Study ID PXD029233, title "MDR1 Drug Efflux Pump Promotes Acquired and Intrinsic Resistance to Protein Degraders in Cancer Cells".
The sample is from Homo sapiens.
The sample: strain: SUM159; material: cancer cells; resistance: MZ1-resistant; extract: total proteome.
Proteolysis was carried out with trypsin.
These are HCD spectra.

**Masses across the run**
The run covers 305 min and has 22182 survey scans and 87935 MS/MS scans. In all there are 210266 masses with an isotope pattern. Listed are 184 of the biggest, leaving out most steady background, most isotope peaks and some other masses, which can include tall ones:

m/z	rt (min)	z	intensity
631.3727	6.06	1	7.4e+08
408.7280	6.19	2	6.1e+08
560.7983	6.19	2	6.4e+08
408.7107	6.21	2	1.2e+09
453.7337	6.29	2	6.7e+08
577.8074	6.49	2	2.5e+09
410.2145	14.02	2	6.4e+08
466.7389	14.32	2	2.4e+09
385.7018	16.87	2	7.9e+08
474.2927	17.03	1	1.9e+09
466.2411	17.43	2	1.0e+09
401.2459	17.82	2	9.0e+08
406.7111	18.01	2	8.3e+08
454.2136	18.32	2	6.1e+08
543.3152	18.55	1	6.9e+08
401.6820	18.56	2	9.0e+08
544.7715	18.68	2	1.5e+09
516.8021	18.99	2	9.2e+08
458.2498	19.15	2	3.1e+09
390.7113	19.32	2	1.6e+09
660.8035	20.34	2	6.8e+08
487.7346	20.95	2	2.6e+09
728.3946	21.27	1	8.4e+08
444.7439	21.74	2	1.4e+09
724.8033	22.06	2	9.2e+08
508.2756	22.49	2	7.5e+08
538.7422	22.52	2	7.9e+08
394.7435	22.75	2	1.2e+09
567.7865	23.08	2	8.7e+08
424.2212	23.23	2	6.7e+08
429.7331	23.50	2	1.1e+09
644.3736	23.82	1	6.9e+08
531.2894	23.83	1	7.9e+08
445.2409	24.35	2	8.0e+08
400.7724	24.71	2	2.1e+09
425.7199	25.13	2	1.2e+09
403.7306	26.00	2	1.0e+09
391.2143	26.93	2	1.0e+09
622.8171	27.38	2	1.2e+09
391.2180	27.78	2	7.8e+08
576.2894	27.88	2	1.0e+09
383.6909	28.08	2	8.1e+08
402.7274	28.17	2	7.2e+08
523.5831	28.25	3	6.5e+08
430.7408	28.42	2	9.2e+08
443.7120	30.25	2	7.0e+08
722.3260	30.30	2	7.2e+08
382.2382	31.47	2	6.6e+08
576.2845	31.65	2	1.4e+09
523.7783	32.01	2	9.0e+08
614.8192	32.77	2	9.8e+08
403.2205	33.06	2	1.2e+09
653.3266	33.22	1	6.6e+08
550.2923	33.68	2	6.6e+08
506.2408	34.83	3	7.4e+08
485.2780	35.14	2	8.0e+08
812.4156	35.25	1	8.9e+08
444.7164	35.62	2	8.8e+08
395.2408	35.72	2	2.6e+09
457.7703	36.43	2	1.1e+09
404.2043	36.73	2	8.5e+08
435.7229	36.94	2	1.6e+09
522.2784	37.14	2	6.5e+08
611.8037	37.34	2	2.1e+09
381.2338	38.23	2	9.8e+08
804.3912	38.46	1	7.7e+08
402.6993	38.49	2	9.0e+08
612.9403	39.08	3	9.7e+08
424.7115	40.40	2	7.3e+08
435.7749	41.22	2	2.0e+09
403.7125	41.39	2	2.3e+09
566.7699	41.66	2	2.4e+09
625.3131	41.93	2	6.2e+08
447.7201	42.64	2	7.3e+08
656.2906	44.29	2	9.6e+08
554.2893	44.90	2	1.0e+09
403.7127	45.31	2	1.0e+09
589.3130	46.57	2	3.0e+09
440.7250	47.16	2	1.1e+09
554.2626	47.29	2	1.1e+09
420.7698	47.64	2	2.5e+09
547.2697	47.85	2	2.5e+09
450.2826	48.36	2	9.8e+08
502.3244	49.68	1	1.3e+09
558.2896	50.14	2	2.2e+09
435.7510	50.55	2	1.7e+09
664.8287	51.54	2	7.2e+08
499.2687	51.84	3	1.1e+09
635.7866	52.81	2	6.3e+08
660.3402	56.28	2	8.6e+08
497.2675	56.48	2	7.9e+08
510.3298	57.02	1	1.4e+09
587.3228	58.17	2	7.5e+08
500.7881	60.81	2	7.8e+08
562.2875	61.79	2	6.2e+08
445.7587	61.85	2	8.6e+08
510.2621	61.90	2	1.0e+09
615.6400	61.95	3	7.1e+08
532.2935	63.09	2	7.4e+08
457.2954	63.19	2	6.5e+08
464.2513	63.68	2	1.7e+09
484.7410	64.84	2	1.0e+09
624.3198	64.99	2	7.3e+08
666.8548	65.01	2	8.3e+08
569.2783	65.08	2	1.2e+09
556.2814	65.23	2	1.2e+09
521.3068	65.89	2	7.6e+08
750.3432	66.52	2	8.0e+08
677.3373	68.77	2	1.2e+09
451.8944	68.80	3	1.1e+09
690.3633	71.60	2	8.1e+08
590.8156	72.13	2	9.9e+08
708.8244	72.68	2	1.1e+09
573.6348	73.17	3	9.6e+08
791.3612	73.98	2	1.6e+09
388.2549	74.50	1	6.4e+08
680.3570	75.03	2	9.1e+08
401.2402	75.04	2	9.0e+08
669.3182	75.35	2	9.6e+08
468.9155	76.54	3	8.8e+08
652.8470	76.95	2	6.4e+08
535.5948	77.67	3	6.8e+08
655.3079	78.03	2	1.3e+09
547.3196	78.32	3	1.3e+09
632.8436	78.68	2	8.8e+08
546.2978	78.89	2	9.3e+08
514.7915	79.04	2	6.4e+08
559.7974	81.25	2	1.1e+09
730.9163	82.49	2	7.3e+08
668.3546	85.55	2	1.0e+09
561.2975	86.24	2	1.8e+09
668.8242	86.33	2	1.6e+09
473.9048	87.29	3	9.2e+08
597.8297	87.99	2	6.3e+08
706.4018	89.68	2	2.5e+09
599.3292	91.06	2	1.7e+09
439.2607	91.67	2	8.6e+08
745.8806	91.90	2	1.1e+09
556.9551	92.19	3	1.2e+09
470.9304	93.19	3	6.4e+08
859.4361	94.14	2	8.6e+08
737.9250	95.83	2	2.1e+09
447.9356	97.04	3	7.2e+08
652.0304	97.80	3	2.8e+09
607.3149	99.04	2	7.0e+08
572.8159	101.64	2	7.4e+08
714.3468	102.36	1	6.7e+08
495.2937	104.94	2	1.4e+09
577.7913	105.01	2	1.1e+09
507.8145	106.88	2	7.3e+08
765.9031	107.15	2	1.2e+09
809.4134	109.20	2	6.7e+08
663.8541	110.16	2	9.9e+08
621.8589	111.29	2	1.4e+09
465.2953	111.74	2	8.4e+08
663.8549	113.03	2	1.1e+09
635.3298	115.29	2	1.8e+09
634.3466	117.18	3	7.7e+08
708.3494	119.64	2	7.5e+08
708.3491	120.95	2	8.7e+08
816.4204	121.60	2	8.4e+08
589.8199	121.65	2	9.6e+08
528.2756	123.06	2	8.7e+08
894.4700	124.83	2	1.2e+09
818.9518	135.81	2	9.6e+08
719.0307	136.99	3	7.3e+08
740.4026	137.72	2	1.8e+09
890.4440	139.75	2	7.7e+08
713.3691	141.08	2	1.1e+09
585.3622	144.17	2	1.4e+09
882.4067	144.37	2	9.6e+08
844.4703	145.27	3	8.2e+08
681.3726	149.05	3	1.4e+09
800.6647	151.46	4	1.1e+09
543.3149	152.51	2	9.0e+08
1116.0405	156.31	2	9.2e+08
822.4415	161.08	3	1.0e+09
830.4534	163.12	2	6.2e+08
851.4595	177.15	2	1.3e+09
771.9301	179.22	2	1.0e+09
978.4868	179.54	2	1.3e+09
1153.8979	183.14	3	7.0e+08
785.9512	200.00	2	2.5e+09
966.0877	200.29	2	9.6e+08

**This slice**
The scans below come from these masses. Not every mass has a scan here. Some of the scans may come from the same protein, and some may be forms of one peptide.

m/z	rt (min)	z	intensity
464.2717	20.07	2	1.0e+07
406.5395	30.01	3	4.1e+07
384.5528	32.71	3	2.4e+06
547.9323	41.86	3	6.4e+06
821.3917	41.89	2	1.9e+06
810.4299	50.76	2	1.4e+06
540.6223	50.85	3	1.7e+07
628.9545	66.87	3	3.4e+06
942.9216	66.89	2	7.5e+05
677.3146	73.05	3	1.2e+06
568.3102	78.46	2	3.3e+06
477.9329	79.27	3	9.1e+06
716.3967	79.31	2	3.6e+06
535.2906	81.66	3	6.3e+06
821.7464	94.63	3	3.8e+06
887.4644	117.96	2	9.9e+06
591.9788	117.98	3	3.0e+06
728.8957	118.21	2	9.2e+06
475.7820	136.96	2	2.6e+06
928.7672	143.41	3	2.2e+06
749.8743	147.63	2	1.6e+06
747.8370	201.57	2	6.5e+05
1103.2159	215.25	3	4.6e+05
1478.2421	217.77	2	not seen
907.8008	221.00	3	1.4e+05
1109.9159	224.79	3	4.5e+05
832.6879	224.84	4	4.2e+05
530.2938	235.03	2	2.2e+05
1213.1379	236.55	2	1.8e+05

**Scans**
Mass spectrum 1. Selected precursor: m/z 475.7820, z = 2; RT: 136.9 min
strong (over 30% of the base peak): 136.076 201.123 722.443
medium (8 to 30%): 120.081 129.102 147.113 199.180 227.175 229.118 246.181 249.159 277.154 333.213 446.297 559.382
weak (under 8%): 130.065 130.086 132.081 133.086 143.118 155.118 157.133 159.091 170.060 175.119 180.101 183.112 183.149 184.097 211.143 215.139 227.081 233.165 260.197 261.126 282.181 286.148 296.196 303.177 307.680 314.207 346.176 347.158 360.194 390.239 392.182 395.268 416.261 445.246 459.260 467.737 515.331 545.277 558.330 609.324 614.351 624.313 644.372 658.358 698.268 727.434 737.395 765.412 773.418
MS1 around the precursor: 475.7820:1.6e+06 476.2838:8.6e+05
Peptide: N[Deamidated]LYIISVK - 98%
Protein: Large ribosomal subunit protein uL14 (RPL23, P62829)
Fragment matches:
201.123 a2
722.443 y6
136.076 immonium Y
446.297 y4
559.382 y5
333.213 y3
229.118 b2
147.113 y1
249.159 int. LY-CO
277.154 int. LY
227.175 int. II
199.180 int. II-CO
129.102 y1-H2O
246.181 y2
130.086 y1-NH3
392.182 b3
390.239 int. LYI
296.196 int. IIS-H2O
314.207 int. IIS
215.139 y4-NH3^2

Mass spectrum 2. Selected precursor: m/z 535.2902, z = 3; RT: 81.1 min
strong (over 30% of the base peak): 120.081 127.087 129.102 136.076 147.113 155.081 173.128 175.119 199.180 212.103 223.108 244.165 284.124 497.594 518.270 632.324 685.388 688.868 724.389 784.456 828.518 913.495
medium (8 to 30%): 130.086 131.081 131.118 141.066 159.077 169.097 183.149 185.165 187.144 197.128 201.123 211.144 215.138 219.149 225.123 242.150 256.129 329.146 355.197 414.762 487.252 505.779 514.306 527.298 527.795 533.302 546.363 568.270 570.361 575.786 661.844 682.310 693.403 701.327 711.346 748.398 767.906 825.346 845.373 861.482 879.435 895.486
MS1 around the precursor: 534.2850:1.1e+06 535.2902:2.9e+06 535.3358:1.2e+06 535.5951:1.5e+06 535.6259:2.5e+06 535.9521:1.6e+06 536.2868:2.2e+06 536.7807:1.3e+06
Peptide: LPAAGVGDMVM[Oxidation]ATVKK - 85%; LPAAGVGDM[Oxidation]VMATVKK - 5%
Localization is not certain.
Protein: Large ribosomal subunit protein uL14 (RPL23, P62829)
Fragment matches (first sequence):
129.102 y1-H2O
147.113 y1
497.594 y15^3
130.086 y1-NH3
693.403 y6
661.844 y13^2
183.149 a2
211.144 b2
546.363 y5

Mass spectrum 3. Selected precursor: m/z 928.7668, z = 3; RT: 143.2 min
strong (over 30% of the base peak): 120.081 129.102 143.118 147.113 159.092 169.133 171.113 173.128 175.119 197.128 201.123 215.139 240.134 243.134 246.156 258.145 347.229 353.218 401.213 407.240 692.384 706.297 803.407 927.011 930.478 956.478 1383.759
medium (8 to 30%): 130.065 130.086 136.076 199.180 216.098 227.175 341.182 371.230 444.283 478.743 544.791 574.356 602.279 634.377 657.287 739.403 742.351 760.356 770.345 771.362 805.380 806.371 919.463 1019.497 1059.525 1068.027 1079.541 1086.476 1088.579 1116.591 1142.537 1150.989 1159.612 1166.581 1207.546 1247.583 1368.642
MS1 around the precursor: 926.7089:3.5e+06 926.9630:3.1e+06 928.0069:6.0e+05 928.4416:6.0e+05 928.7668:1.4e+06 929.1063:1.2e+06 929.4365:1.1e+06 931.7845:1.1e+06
Peptide: AVSIIEC[Carbamidomethyl]DM[Oxidation]NVDFDAPLGYKEPER - 90%
Protein: Ubiquitin recognition factor in ER-associated degradation protein 1 (UFD1, Q92890)
Fragment matches:
143.118 a2
353.218 b4-H2O
171.113 b2
258.145 b3
240.134 b3-H2O
175.119 y1
120.081 immonium F
803.407 y6-H2O
401.213 y3
371.230 b4
136.076 immonium Y
1150.989 y19^2
1088.579 y9
760.356 y13-NH3^2
1086.476 y18^2
1207.546 y20^2
1159.612 y10
544.791 y9^2

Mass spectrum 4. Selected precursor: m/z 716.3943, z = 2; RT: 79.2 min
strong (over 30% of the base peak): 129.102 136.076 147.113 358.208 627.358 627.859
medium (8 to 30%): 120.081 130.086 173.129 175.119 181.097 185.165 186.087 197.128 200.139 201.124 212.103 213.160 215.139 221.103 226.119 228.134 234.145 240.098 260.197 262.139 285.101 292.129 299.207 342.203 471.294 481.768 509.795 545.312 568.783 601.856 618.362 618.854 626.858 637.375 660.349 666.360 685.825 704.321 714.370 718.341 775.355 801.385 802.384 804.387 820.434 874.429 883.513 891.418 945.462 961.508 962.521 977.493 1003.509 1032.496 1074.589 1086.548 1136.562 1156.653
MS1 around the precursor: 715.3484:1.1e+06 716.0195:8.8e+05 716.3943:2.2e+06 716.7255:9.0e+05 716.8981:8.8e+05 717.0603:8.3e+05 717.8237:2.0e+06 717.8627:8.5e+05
Peptide: LGGVKYDIDLPNK - 99%
Protein: Copper transport protein ATOX1 (ATOX1, O00244)
Fragment matches:
129.102 y1-H2O
136.076 immonium Y
358.208 y3
147.113 y1
961.508 b9
471.294 y4
130.086 y1-NH3
228.134 b3
618.362 b6
1074.589 b10
977.493 y8
200.139 a3
342.203 int. IDL

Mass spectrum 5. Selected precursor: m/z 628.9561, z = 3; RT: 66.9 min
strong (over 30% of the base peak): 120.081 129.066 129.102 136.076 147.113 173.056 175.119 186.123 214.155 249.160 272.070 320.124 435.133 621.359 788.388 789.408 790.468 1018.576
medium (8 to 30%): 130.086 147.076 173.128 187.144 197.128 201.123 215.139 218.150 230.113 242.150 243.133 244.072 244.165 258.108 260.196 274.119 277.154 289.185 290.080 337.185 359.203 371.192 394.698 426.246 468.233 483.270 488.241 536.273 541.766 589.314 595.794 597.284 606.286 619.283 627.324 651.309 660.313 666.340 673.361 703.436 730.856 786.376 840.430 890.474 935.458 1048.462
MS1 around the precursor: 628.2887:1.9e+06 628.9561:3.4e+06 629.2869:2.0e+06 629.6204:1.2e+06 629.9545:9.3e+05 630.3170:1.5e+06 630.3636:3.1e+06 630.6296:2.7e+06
Peptide: EC[Carbamidomethyl]YLEGDQTSLYHAAK - 99%
Protein: Vacuolar protein sorting-associated protein 33A (VPS33A, Q96AX1)
Fragment matches:
136.076 immonium Y
129.102 y1-H2O
147.113 y1
272.070 b2-H2O
435.133 b3-H2O
201.123 y2-NH3
589.314 y5
130.086 y1-NH3
890.474 y8
290.080 b2
426.246 y4
651.309 y12-H2O^2
595.794 y11^2
660.313 y12^2
289.185 y3
218.150 y2

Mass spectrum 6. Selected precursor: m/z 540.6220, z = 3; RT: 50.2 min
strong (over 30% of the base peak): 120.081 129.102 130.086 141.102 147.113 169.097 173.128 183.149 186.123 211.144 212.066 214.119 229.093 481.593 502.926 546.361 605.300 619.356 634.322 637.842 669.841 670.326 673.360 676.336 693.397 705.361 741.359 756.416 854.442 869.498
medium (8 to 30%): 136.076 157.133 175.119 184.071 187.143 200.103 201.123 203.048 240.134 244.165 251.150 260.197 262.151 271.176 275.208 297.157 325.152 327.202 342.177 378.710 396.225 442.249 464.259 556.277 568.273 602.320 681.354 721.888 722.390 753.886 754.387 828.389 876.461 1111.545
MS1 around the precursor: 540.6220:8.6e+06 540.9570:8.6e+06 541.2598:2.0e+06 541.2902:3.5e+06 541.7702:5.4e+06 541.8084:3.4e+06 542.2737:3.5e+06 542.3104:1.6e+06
Compared with scan 2, this peptide measures about 16.00 Da heavier. The peaks in common include that scan's b2, y1, y5 and y6. Moved by the same mass, divided by the ion's charge: that scan's y13^2 to 669.841, y15^3 to 502.926.
Peptide: LPAAGVGDM[Oxidation]VM[Oxidation]ATVKK - 99%
Protein: Large ribosomal subunit protein uL14 (RPL23, P62829)
Fragment matches:
502.926 y15^3
129.102 y1-H2O
147.113 y1
669.841 y13^2
214.119 int. GVG
705.361 y14^2
183.149 a2
673.360 y14-CH4SO^2
637.842 y13-CH4SO^2
130.086 y1-NH3
693.397 y6
634.322 y12^2
211.144 b2
546.361 y5
602.320 y12-CH4SO^2
754.387 y15^2 isotope
240.134 int. PAA
297.157 int. PAAG
275.208 y2
396.225 int. PAAGV
556.277 y10^2
1111.545 y10
722.390 y15-CH4SO^2 isotope
200.103 int. AAG
721.888 y15-CH4SO^2
753.886 y15^2
681.354 b8
828.389 b9

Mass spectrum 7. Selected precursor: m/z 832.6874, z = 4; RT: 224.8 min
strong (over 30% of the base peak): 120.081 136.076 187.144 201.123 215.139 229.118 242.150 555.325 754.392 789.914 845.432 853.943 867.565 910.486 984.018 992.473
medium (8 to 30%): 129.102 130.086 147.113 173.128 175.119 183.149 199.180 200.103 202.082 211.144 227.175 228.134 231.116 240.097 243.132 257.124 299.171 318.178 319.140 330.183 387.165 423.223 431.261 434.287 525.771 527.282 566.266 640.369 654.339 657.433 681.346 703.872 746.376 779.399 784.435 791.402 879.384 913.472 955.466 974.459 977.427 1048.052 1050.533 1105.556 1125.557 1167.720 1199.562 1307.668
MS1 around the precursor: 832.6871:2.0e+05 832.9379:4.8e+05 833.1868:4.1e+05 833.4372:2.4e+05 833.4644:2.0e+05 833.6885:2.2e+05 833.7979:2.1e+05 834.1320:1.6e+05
Peptide: FTVAM[Oxidation]SPELIQQFLQATVSGLHETQPPSVR - 99%
Protein: Importin-9 (IPO9, Q96P70)
Fragment matches:
120.081 immonium F
555.325 y5
789.914 y15^2
242.150 int. IQ
910.486 y17^2
215.139 int. EL-CO
201.123 int. TV
754.392 y14^2
845.432 y16-NH3^2
853.943 y16^2
992.473 b9
984.018 y18^2
257.124 int. QQ
175.119 y1
1050.533 y9
654.339 y12^2
879.384 b8
1105.556 b10
1048.052 y19^2
913.472 y8
199.180 int. LI-CO
1307.668 y12
784.435 y7
974.459 b9-H2O
173.128 int. TV-CO
200.103 int. QA
330.183 b3-H2O
243.132 int. EL
703.872 y13^2
566.266 b5
227.175 int. LI
231.116 b2-H2O
525.771 y9^2
Likely interfering peptide: VELNALMTDETISNVPILILGNK (3+, m/z 833.13): y1 147.113, b2 229.118, y3 318.178, y4 431.261, b5 527.282, b6 640.369, y6 657.433, y8 867.565

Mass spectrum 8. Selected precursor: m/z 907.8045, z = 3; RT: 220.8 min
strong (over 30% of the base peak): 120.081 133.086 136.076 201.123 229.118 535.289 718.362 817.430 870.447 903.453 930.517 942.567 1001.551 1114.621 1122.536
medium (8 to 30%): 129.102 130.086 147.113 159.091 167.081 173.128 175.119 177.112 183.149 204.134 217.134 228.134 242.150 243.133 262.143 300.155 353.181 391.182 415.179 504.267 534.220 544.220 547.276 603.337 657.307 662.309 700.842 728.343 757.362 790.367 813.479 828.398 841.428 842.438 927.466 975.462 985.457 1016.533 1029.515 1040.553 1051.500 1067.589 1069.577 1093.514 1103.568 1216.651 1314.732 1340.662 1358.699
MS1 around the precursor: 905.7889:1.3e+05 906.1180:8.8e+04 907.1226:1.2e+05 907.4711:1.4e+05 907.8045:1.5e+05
Peptide: unknown

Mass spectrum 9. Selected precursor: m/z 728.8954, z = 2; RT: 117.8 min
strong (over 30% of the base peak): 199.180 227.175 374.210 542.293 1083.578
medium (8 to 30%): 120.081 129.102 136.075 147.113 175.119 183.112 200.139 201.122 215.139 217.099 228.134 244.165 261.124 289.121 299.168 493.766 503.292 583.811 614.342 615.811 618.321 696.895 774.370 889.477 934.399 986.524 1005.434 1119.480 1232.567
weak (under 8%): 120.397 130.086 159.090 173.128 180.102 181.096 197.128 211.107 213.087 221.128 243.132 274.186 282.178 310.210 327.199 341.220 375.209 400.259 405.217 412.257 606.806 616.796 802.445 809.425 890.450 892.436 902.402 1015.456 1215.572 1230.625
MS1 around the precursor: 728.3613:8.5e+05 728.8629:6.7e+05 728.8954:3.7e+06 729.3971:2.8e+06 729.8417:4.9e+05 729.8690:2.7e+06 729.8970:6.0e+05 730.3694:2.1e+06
Peptide: IIM[Oxidation]PPSALDQLSR - 99%
Protein: Ubiquitin recognition factor in ER-associated degradation protein 1 (UFD1, Q92890)
Fragment matches:
1083.578 y10
542.293 y10^2
227.175 b2
199.180 a2
374.210 b3
986.524 y9
493.766 y9^2
175.119 y1
615.811 y11^2
503.292 y4
583.811 y11-CH4SO^2
696.895 parent-CH4SO^2
183.112 int. LS-H2O
201.122 int. LS
889.477 y8
618.321 y5
173.128 int. LS-CO
606.806 y11-H2O^2
1230.625 y11
310.210 b3-CH4SO
802.445 y7
Likely interfering peptide: ILLNAC[Carbamidomethyl]C[Carbamidomethyl]PGWVR (2+, m/z 729.87): y2 274.186, y5 614.342, y6 774.370, y7 934.399, y8 1005.434, y9 1119.480, y10 1232.567

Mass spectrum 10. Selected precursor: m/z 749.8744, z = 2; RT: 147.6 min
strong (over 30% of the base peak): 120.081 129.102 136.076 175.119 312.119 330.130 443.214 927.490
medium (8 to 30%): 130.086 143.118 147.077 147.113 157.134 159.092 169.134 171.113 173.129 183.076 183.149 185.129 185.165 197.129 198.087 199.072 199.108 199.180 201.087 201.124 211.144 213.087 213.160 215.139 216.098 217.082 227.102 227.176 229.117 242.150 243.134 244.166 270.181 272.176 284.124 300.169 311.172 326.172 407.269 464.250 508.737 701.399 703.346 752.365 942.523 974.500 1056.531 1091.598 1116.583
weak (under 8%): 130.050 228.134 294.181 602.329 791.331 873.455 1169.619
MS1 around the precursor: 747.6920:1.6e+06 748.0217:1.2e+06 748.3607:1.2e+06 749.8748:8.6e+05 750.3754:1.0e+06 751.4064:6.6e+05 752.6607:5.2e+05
Peptide: [Acetyl]-ASELEPEVQAIDR - 99%
Protein: E3 ubiquitin-protein ligase UBR2 (UBR2, Q8IWV8)
Fragment matches:
927.490 y8
330.130 b3
312.119 b3-H2O
175.119 y1
443.214 b4
1056.531 y9
201.087 b2
326.172 int. PEV
464.250 y8^2
701.399 y6
183.076 b2-H2O
602.329 y5
1169.619 y10

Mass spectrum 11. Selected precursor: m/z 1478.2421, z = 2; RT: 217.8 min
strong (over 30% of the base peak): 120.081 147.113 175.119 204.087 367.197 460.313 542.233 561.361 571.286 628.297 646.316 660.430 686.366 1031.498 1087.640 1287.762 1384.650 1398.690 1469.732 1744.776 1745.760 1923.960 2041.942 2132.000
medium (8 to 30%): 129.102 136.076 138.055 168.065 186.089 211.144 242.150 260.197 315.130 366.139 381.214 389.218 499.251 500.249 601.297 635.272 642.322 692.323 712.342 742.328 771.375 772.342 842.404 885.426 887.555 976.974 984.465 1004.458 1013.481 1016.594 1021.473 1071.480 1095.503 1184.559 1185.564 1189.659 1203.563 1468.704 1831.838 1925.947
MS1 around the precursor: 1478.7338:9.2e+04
Peptide: LGTSDATGSLQGDSM[Oxidation]TETVAENIVTSILK selected as M+1 - 90%
Protein: Synemin (SYNM, O15061)
Fragment matches:
1087.640 y10
561.361 y5
660.430 y6
1923.960 y18
147.113 y1
628.297 b7-H2O
460.313 y4
1031.498 b11
1287.762 y12
1203.563 b13
772.342 b9-H2O
129.102 y1-H2O
885.426 b10-H2O
1013.481 b11-H2O
315.130 int. AEN
887.555 y8
260.197 y2
1016.594 y9

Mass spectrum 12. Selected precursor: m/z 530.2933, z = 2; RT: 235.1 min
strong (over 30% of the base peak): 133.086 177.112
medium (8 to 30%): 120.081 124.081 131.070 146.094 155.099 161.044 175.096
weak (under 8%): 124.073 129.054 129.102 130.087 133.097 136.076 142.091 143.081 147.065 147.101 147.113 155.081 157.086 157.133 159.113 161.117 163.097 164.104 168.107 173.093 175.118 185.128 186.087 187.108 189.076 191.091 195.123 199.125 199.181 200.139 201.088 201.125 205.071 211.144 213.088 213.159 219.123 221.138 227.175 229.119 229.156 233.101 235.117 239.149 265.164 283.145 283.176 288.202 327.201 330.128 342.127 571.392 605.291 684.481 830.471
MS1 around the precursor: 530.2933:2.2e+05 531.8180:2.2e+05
Peptide: unknown

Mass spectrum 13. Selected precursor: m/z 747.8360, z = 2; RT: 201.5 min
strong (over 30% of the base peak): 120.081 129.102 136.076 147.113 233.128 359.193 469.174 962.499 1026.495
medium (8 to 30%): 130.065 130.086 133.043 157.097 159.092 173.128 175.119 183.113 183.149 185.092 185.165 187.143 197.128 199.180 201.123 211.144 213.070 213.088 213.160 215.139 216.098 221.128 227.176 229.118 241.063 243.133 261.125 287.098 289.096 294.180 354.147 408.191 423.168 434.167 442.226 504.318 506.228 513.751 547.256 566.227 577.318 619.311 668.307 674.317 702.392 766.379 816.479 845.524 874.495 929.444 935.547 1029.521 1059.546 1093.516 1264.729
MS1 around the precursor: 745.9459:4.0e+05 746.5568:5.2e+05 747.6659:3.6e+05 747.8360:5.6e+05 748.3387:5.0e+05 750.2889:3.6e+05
Peptide: C[Pyro-carbamidomethyl]PLDPYFIM[Oxidation]PDK - 75%
Protein: DNA replication licensing factor MCM5 (MCM5, P33992), if the peptide is right
Fragment matches:
120.081 immonium F
359.193 y3
233.128 int. PY-CO
469.174 b4
136.076 immonium Y
129.102 y1-H2O
1026.495 y8
147.113 y1
962.499 y8-CH4SO
766.379 y6
354.147 b3
241.063 b2
183.149 int. PL-CO
506.228 y4
201.123 int. LD-CO
513.751 y8^2
213.070 a2
619.311 y5
408.191 int. PYF
261.125 int. PY
130.086 y1-NH3
213.088 int. DP
229.118 int. LD
566.227 b5
929.444 y7
211.144 int. PL
668.307 int. PYFIM[Oxidation]
185.092 int. DP-CO
442.226 y4-CH4SO

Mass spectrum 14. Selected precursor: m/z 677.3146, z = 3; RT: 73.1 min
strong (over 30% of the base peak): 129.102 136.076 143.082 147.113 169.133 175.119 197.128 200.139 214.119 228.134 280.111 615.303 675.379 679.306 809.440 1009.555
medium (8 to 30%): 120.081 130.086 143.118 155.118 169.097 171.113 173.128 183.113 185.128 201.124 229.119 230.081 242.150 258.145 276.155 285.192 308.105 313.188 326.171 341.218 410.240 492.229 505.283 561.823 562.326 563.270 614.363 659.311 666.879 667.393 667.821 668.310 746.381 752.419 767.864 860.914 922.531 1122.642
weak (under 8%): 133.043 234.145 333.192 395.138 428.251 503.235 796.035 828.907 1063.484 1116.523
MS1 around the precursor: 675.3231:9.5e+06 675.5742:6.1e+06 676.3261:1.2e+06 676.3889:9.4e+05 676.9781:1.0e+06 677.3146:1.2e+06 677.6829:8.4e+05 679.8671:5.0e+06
Peptide: C[Carbamidomethyl]FSVSM[Oxidation]LAGPNDRSDVEK selected as M+2 - 85%
Protein: Ubiquitin recognition factor in ER-associated degradation protein 1 (UFD1, Q92890)
Fragment matches:
129.102 y1-H2O
147.113 y1
280.111 a2
120.081 immonium F
130.086 y1-NH3
258.145 y2-H2O
276.155 y2
860.914 y16^2
767.864 y14^2
308.105 b2
395.138 b3
133.043 a1
1116.523 y10

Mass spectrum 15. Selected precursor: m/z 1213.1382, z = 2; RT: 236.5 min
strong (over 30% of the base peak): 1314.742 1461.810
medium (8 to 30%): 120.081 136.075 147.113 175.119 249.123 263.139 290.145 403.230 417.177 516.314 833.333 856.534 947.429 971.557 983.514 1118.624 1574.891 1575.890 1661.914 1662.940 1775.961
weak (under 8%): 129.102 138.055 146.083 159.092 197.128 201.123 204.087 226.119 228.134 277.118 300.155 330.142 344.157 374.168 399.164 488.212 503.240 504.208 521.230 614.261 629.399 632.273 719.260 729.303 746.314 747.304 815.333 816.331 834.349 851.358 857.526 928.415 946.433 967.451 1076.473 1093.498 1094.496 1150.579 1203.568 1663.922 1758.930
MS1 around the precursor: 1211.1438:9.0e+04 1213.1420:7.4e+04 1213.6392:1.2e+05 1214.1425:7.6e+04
Peptide: EFTGSQNSIFPVFDNLLLLDR - 90%
Protein: Vacuolar protein sorting-associated protein 33A (VPS33A, Q96AX1)
Fragment matches:
1314.742 y11
1461.810 y12
175.119 y1
120.081 immonium F
403.230 y3
1118.624 y9
1575.890 y13 isotope
856.534 y7
290.145 y2
516.314 y4
1661.914 y14
1574.891 y13
1775.961 y15
833.333 b8-H2O
971.557 y8
417.177 b4-H2O
249.123 a2
947.429 b9-H2O isotope
632.273 b6-H2O
629.399 y5
1094.496 b10-NH3
374.168 int. TGSQ
277.118 b2
946.433 b9-H2O
228.134 int. NL
504.208 b5-H2O
201.123 int. SI
1093.498 b10-H2O
851.358 b8
1758.930 y15-NH3
746.314 b7-H2O
197.128 int. PV
330.142 int. SQN
747.304 b7-NH3

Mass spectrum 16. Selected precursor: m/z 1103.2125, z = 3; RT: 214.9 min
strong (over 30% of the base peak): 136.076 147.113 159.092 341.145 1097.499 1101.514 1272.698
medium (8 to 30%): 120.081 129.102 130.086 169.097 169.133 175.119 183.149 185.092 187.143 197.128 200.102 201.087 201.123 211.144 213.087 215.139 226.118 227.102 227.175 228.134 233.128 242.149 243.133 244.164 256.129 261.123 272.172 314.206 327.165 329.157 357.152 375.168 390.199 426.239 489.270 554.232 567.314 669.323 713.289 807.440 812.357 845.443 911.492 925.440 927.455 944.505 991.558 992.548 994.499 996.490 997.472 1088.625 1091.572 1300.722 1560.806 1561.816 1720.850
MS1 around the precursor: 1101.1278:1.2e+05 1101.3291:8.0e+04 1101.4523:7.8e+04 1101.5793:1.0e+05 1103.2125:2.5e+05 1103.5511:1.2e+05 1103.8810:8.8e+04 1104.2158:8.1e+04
Peptide: ATSNANQDNQIC[Carbamidomethyl]SILLQENTFVEQVVNEK selected as M+1 - 40%
Protein: GRIP and coiled-coil domain-containing protein 2 (GCC2, Q8IWJ2), if the peptide is right
Fragment matches:
147.113 y1
129.102 y1-H2O
120.081 immonium F
390.199 y3
130.086 y1-NH3
489.270 y4
845.443 y7
944.505 y8
1091.572 y9

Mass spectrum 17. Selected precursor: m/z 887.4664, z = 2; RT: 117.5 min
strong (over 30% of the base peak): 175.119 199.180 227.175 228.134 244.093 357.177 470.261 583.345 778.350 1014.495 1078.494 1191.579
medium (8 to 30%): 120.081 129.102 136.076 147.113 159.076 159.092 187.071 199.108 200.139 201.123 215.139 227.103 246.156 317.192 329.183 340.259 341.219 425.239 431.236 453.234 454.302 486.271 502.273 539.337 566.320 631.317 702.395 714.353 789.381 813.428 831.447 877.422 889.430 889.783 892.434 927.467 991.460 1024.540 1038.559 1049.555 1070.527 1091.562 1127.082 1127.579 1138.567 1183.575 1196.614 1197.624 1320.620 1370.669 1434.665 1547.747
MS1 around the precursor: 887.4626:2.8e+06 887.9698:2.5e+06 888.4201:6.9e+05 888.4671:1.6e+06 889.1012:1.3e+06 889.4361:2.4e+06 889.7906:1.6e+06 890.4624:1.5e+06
Peptide: LIINELSNVM[Oxidation]EANAAR - 99%
Protein: Importin-9 (IPO9, Q96P70)
Fragment matches:
227.175 b2
199.180 a2
1078.494 y10
357.177 int. INE
778.350 y7
1191.579 y11
470.261 int. IINE
1014.495 y10-CH4SO
175.119 y1
583.345 b5
244.093 int. NE
228.134 int. IN
991.460 y9
1434.665 y13
1127.579 y11-CH4SO
631.317 y6
431.236 y4
502.273 y5
877.422 y8
714.353 y7-CH4SO
246.156 y2
1370.669 y13-CH4SO
566.320 b5-NH3
317.192 y3
927.467 y9-CH4SO
1320.620 y12
340.259 b3
200.139 int. IN-CO
1547.747 y14
201.123 int. LS
341.219 int. IIN
454.302 b4

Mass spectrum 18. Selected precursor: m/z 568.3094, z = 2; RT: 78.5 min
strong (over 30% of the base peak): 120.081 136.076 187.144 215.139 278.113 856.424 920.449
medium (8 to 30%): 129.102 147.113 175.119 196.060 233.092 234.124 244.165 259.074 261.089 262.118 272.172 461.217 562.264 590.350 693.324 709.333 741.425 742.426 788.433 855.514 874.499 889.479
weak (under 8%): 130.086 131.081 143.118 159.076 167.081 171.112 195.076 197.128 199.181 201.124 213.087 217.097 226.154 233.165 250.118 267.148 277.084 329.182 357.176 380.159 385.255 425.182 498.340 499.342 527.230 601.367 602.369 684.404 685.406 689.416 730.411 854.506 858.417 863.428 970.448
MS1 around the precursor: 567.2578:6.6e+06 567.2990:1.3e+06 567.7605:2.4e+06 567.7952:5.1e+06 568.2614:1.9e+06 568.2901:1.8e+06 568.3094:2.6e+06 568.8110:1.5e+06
Peptide: NFNAVGSVLSK - 90%
Protein: Vacuolar protein sorting-associated protein 33A (VPS33A, Q96AX1)
Fragment matches:
120.081 immonium F
234.124 a2
129.102 y1-H2O
590.350 y6
147.113 y1
262.118 b2
874.499 y9
689.416 y7
130.086 y1-NH3
Likely interfering peptide: TLGGLEM[Oxidation]ELR (2+, m/z 567.80): y1 175.119, b2 215.139, b4 329.182, y5 693.324, y7 863.428, y8 920.449

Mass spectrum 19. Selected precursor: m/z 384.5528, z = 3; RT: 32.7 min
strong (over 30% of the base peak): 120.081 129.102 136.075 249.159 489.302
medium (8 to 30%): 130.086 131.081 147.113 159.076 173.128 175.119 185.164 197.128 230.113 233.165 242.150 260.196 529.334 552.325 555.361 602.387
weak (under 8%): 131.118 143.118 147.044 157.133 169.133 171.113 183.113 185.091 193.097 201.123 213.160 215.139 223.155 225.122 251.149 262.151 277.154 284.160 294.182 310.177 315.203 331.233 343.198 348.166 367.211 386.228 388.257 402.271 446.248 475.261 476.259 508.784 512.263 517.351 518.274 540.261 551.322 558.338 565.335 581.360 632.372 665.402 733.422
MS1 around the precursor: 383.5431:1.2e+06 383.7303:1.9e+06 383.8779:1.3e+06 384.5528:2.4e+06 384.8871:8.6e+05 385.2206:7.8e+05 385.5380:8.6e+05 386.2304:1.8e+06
Peptide: FISATDTIRK - 99%
Protein: Vacuolar protein sorting-associated protein 51 homolog (VPS51, Q9UID3)
Fragment matches:
120.081 immonium F
129.102 y1-H2O
147.113 y1
130.086 y1-NH3
233.165 a2
733.422 y6
446.248 y8^2
367.211 y6^2
632.372 y5
517.351 y4

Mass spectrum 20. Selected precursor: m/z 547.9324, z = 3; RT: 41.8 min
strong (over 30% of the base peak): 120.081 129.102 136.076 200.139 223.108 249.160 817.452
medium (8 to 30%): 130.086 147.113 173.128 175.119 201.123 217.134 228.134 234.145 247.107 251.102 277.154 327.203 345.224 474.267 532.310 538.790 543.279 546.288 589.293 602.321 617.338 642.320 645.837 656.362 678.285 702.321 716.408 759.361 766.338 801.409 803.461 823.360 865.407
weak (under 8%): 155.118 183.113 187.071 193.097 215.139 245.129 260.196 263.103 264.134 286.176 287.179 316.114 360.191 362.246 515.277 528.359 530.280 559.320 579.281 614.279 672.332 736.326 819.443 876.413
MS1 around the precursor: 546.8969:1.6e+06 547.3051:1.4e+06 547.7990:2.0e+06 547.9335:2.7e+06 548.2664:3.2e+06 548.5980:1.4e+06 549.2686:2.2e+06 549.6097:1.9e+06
Peptide: VKGEEIYSM[Oxidation]DEGIR - 99%
Protein: Importin-9 (IPO9, Q96P70)
Fragment matches:
136.076 immonium Y
175.119 y1
589.293 y5
656.362 b6
345.224 y3
759.361 y7-CH4SO
823.360 y7
474.267 y4
801.409 b7-H2O
543.279 b5
316.114 int. GEE
736.326 y6
672.332 y6-CH4SO

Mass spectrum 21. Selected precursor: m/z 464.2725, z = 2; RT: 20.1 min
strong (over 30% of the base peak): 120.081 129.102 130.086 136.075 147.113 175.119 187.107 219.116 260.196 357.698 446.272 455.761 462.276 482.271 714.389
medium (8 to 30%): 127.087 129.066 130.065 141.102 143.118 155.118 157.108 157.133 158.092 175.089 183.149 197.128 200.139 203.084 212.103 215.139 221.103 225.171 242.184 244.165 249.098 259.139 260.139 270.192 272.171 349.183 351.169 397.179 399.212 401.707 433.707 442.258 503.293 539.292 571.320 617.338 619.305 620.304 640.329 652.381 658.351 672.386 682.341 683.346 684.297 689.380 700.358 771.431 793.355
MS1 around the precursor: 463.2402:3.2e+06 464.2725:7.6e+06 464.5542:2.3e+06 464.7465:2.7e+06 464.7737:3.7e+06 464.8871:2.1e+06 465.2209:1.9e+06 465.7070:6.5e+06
Peptide: RLPDGLTR - 99%
Protein: DNA replication licensing factor MCM5 (MCM5, P33992)
Fragment matches:
446.272 y4
175.119 y1
482.271 b4
455.761 parent-NH3^2
658.351 y6
157.108 y1-H2O
158.092 y1-NH3
652.381 b6
771.431 y7
539.292 b5
259.139 y2-NH3
270.192 b2

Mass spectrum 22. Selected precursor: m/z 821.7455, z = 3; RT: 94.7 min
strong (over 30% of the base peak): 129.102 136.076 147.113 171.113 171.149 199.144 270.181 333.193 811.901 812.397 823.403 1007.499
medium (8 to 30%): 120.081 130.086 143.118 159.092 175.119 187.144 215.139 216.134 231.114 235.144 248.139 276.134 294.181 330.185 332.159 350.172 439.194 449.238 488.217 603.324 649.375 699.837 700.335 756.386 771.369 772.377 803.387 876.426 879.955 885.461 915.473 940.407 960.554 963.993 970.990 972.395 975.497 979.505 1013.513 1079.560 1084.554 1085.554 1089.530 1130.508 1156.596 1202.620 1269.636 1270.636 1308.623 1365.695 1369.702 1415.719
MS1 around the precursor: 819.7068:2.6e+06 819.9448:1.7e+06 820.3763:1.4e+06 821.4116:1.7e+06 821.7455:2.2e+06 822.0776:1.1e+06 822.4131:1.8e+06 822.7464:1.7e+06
Peptide: GTM[Oxidation]SLQAGASKPDENPTINLQFK - 90%
Protein: AP-3 complex subunit mu-2 (AP3M2, P53677)
Fragment matches:
129.102 y1-H2O
147.113 y1
1415.719 y12
120.081 immonium F
970.990 y18-NH3^2
915.473 y17^2
130.086 y1-NH3
879.955 y16^2
960.554 y8
979.505 y18^2
294.181 y2
488.217 b5-H2O
1079.560 y20^2

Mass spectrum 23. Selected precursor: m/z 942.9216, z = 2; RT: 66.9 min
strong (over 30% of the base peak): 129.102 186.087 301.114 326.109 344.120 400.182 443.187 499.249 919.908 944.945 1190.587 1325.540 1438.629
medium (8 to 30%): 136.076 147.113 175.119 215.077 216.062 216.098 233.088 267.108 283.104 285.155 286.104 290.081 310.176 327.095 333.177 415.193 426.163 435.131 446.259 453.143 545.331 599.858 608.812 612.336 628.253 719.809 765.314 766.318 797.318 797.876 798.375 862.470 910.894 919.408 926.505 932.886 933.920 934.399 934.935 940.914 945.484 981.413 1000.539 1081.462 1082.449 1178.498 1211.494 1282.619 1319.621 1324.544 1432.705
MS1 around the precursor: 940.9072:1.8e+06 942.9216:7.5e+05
Peptide: EC[Carbamidomethyl]YLEGDQTSLYHAAK - 90%
Protein: Vacuolar protein sorting-associated protein 33A (VPS33A, Q96AX1)
Fragment matches:
1190.587 y11
129.102 y1-H2O
290.081 b2
147.113 y1
136.076 immonium Y
1319.621 y12
435.131 b3-H2O
453.143 b3
933.920 parent-H2O^2
1432.705 y13

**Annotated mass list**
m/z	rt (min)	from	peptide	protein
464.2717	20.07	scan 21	RLPDGLTR	MCM5
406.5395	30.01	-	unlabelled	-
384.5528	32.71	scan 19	FISATDTIRK	VPS51
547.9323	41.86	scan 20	VKGEEIYSM[Oxidation]DEGIR	IPO9
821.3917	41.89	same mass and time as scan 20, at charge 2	VKGEEIYSM[Oxidation]DEGIR	IPO9
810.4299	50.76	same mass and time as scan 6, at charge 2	LPAAGVGDM[Oxidation]VM[Oxidation]ATVKK	RPL23
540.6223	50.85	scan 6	LPAAGVGDM[Oxidation]VM[Oxidation]ATVKK	RPL23
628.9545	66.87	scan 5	EC[Carbamidomethyl]YLEGDQTSLYHAAK	VPS33A
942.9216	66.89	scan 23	EC[Carbamidomethyl]YLEGDQTSLYHAAK	VPS33A
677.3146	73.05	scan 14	C[Carbamidomethyl]FSVSM[Oxidation]LAGPNDRSDVEK selected as M+2	UFD1
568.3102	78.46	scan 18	NFNAVGSVLSK	VPS33A
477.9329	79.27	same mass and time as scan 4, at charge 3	LGGVKYDIDLPNK	ATOX1
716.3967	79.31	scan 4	LGGVKYDIDLPNK	ATOX1
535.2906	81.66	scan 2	LPAAGVGDMVM[Oxidation]ATVKK (site uncertain)	RPL23
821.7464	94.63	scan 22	GTM[Oxidation]SLQAGASKPDENPTINLQFK	AP3M2
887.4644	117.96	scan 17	LIINELSNVM[Oxidation]EANAAR	IPO9
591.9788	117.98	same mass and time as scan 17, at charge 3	LIINELSNVM[Oxidation]EANAAR	IPO9
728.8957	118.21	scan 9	IIM[Oxidation]PPSALDQLSR	UFD1
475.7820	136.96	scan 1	N[Deamidated]LYIISVK	RPL23
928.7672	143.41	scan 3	AVSIIEC[Carbamidomethyl]DM[Oxidation]NVDFDAPLGYKEPER	UFD1
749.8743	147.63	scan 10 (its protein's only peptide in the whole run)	[Acetyl]-ASELEPEVQAIDR	UBR2 (rests on one peptide)
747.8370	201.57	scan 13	C[Pyro-carbamidomethyl]PLDPYFIM[Oxidation]PDK (uncertain)	MCM5, if the peptide is right
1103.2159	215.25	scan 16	ATSNANQDNQIC[Carbamidomethyl]SILLQENTFVEQVVNEK selected as M+1 (only a guess)	GCC2, if the peptide is right
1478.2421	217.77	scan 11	LGTSDATGSLQGDSM[Oxidation]TETVAENIVTSILK selected as M+1	SYNM
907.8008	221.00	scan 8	unlabelled	-
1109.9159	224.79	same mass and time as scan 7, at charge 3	FTVAM[Oxidation]SPELIQQFLQATVSGLHETQPPSVR	IPO9
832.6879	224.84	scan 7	FTVAM[Oxidation]SPELIQQFLQATVSGLHETQPPSVR	IPO9
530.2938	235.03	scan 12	unlabelled	-
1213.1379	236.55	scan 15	EFTGSQNSIFPVFDNLLLLDR	VPS33A

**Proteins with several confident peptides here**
- Scans 1, 2 and 6: 2 peptides of Large ribosomal subunit protein uL14 (RPL23, P62829). These scans cover residues 36-43 and 52-67 of its 140 residues.
- Scans 3, 9 and 14: 3 peptides of Ubiquitin recognition factor in ER-associated degradation protein 1 (UFD1, Q92890). These scans cover residues 25-42, 46-58 and 179-202 of its 307 residues.
- Scans 5, 15, 18 and 23: 3 peptides of Vacuolar protein sorting-associated protein 33A (VPS33A, Q96AX1). These scans cover residues 162-177, 212-232 and 303-313 of its 596 residues.
- Scans 7, 17 and 20: 3 peptides of Importin-9 (IPO9, Q96P70). These scans cover residues 505-534, 883-896 and 920-935 of its 1041 residues.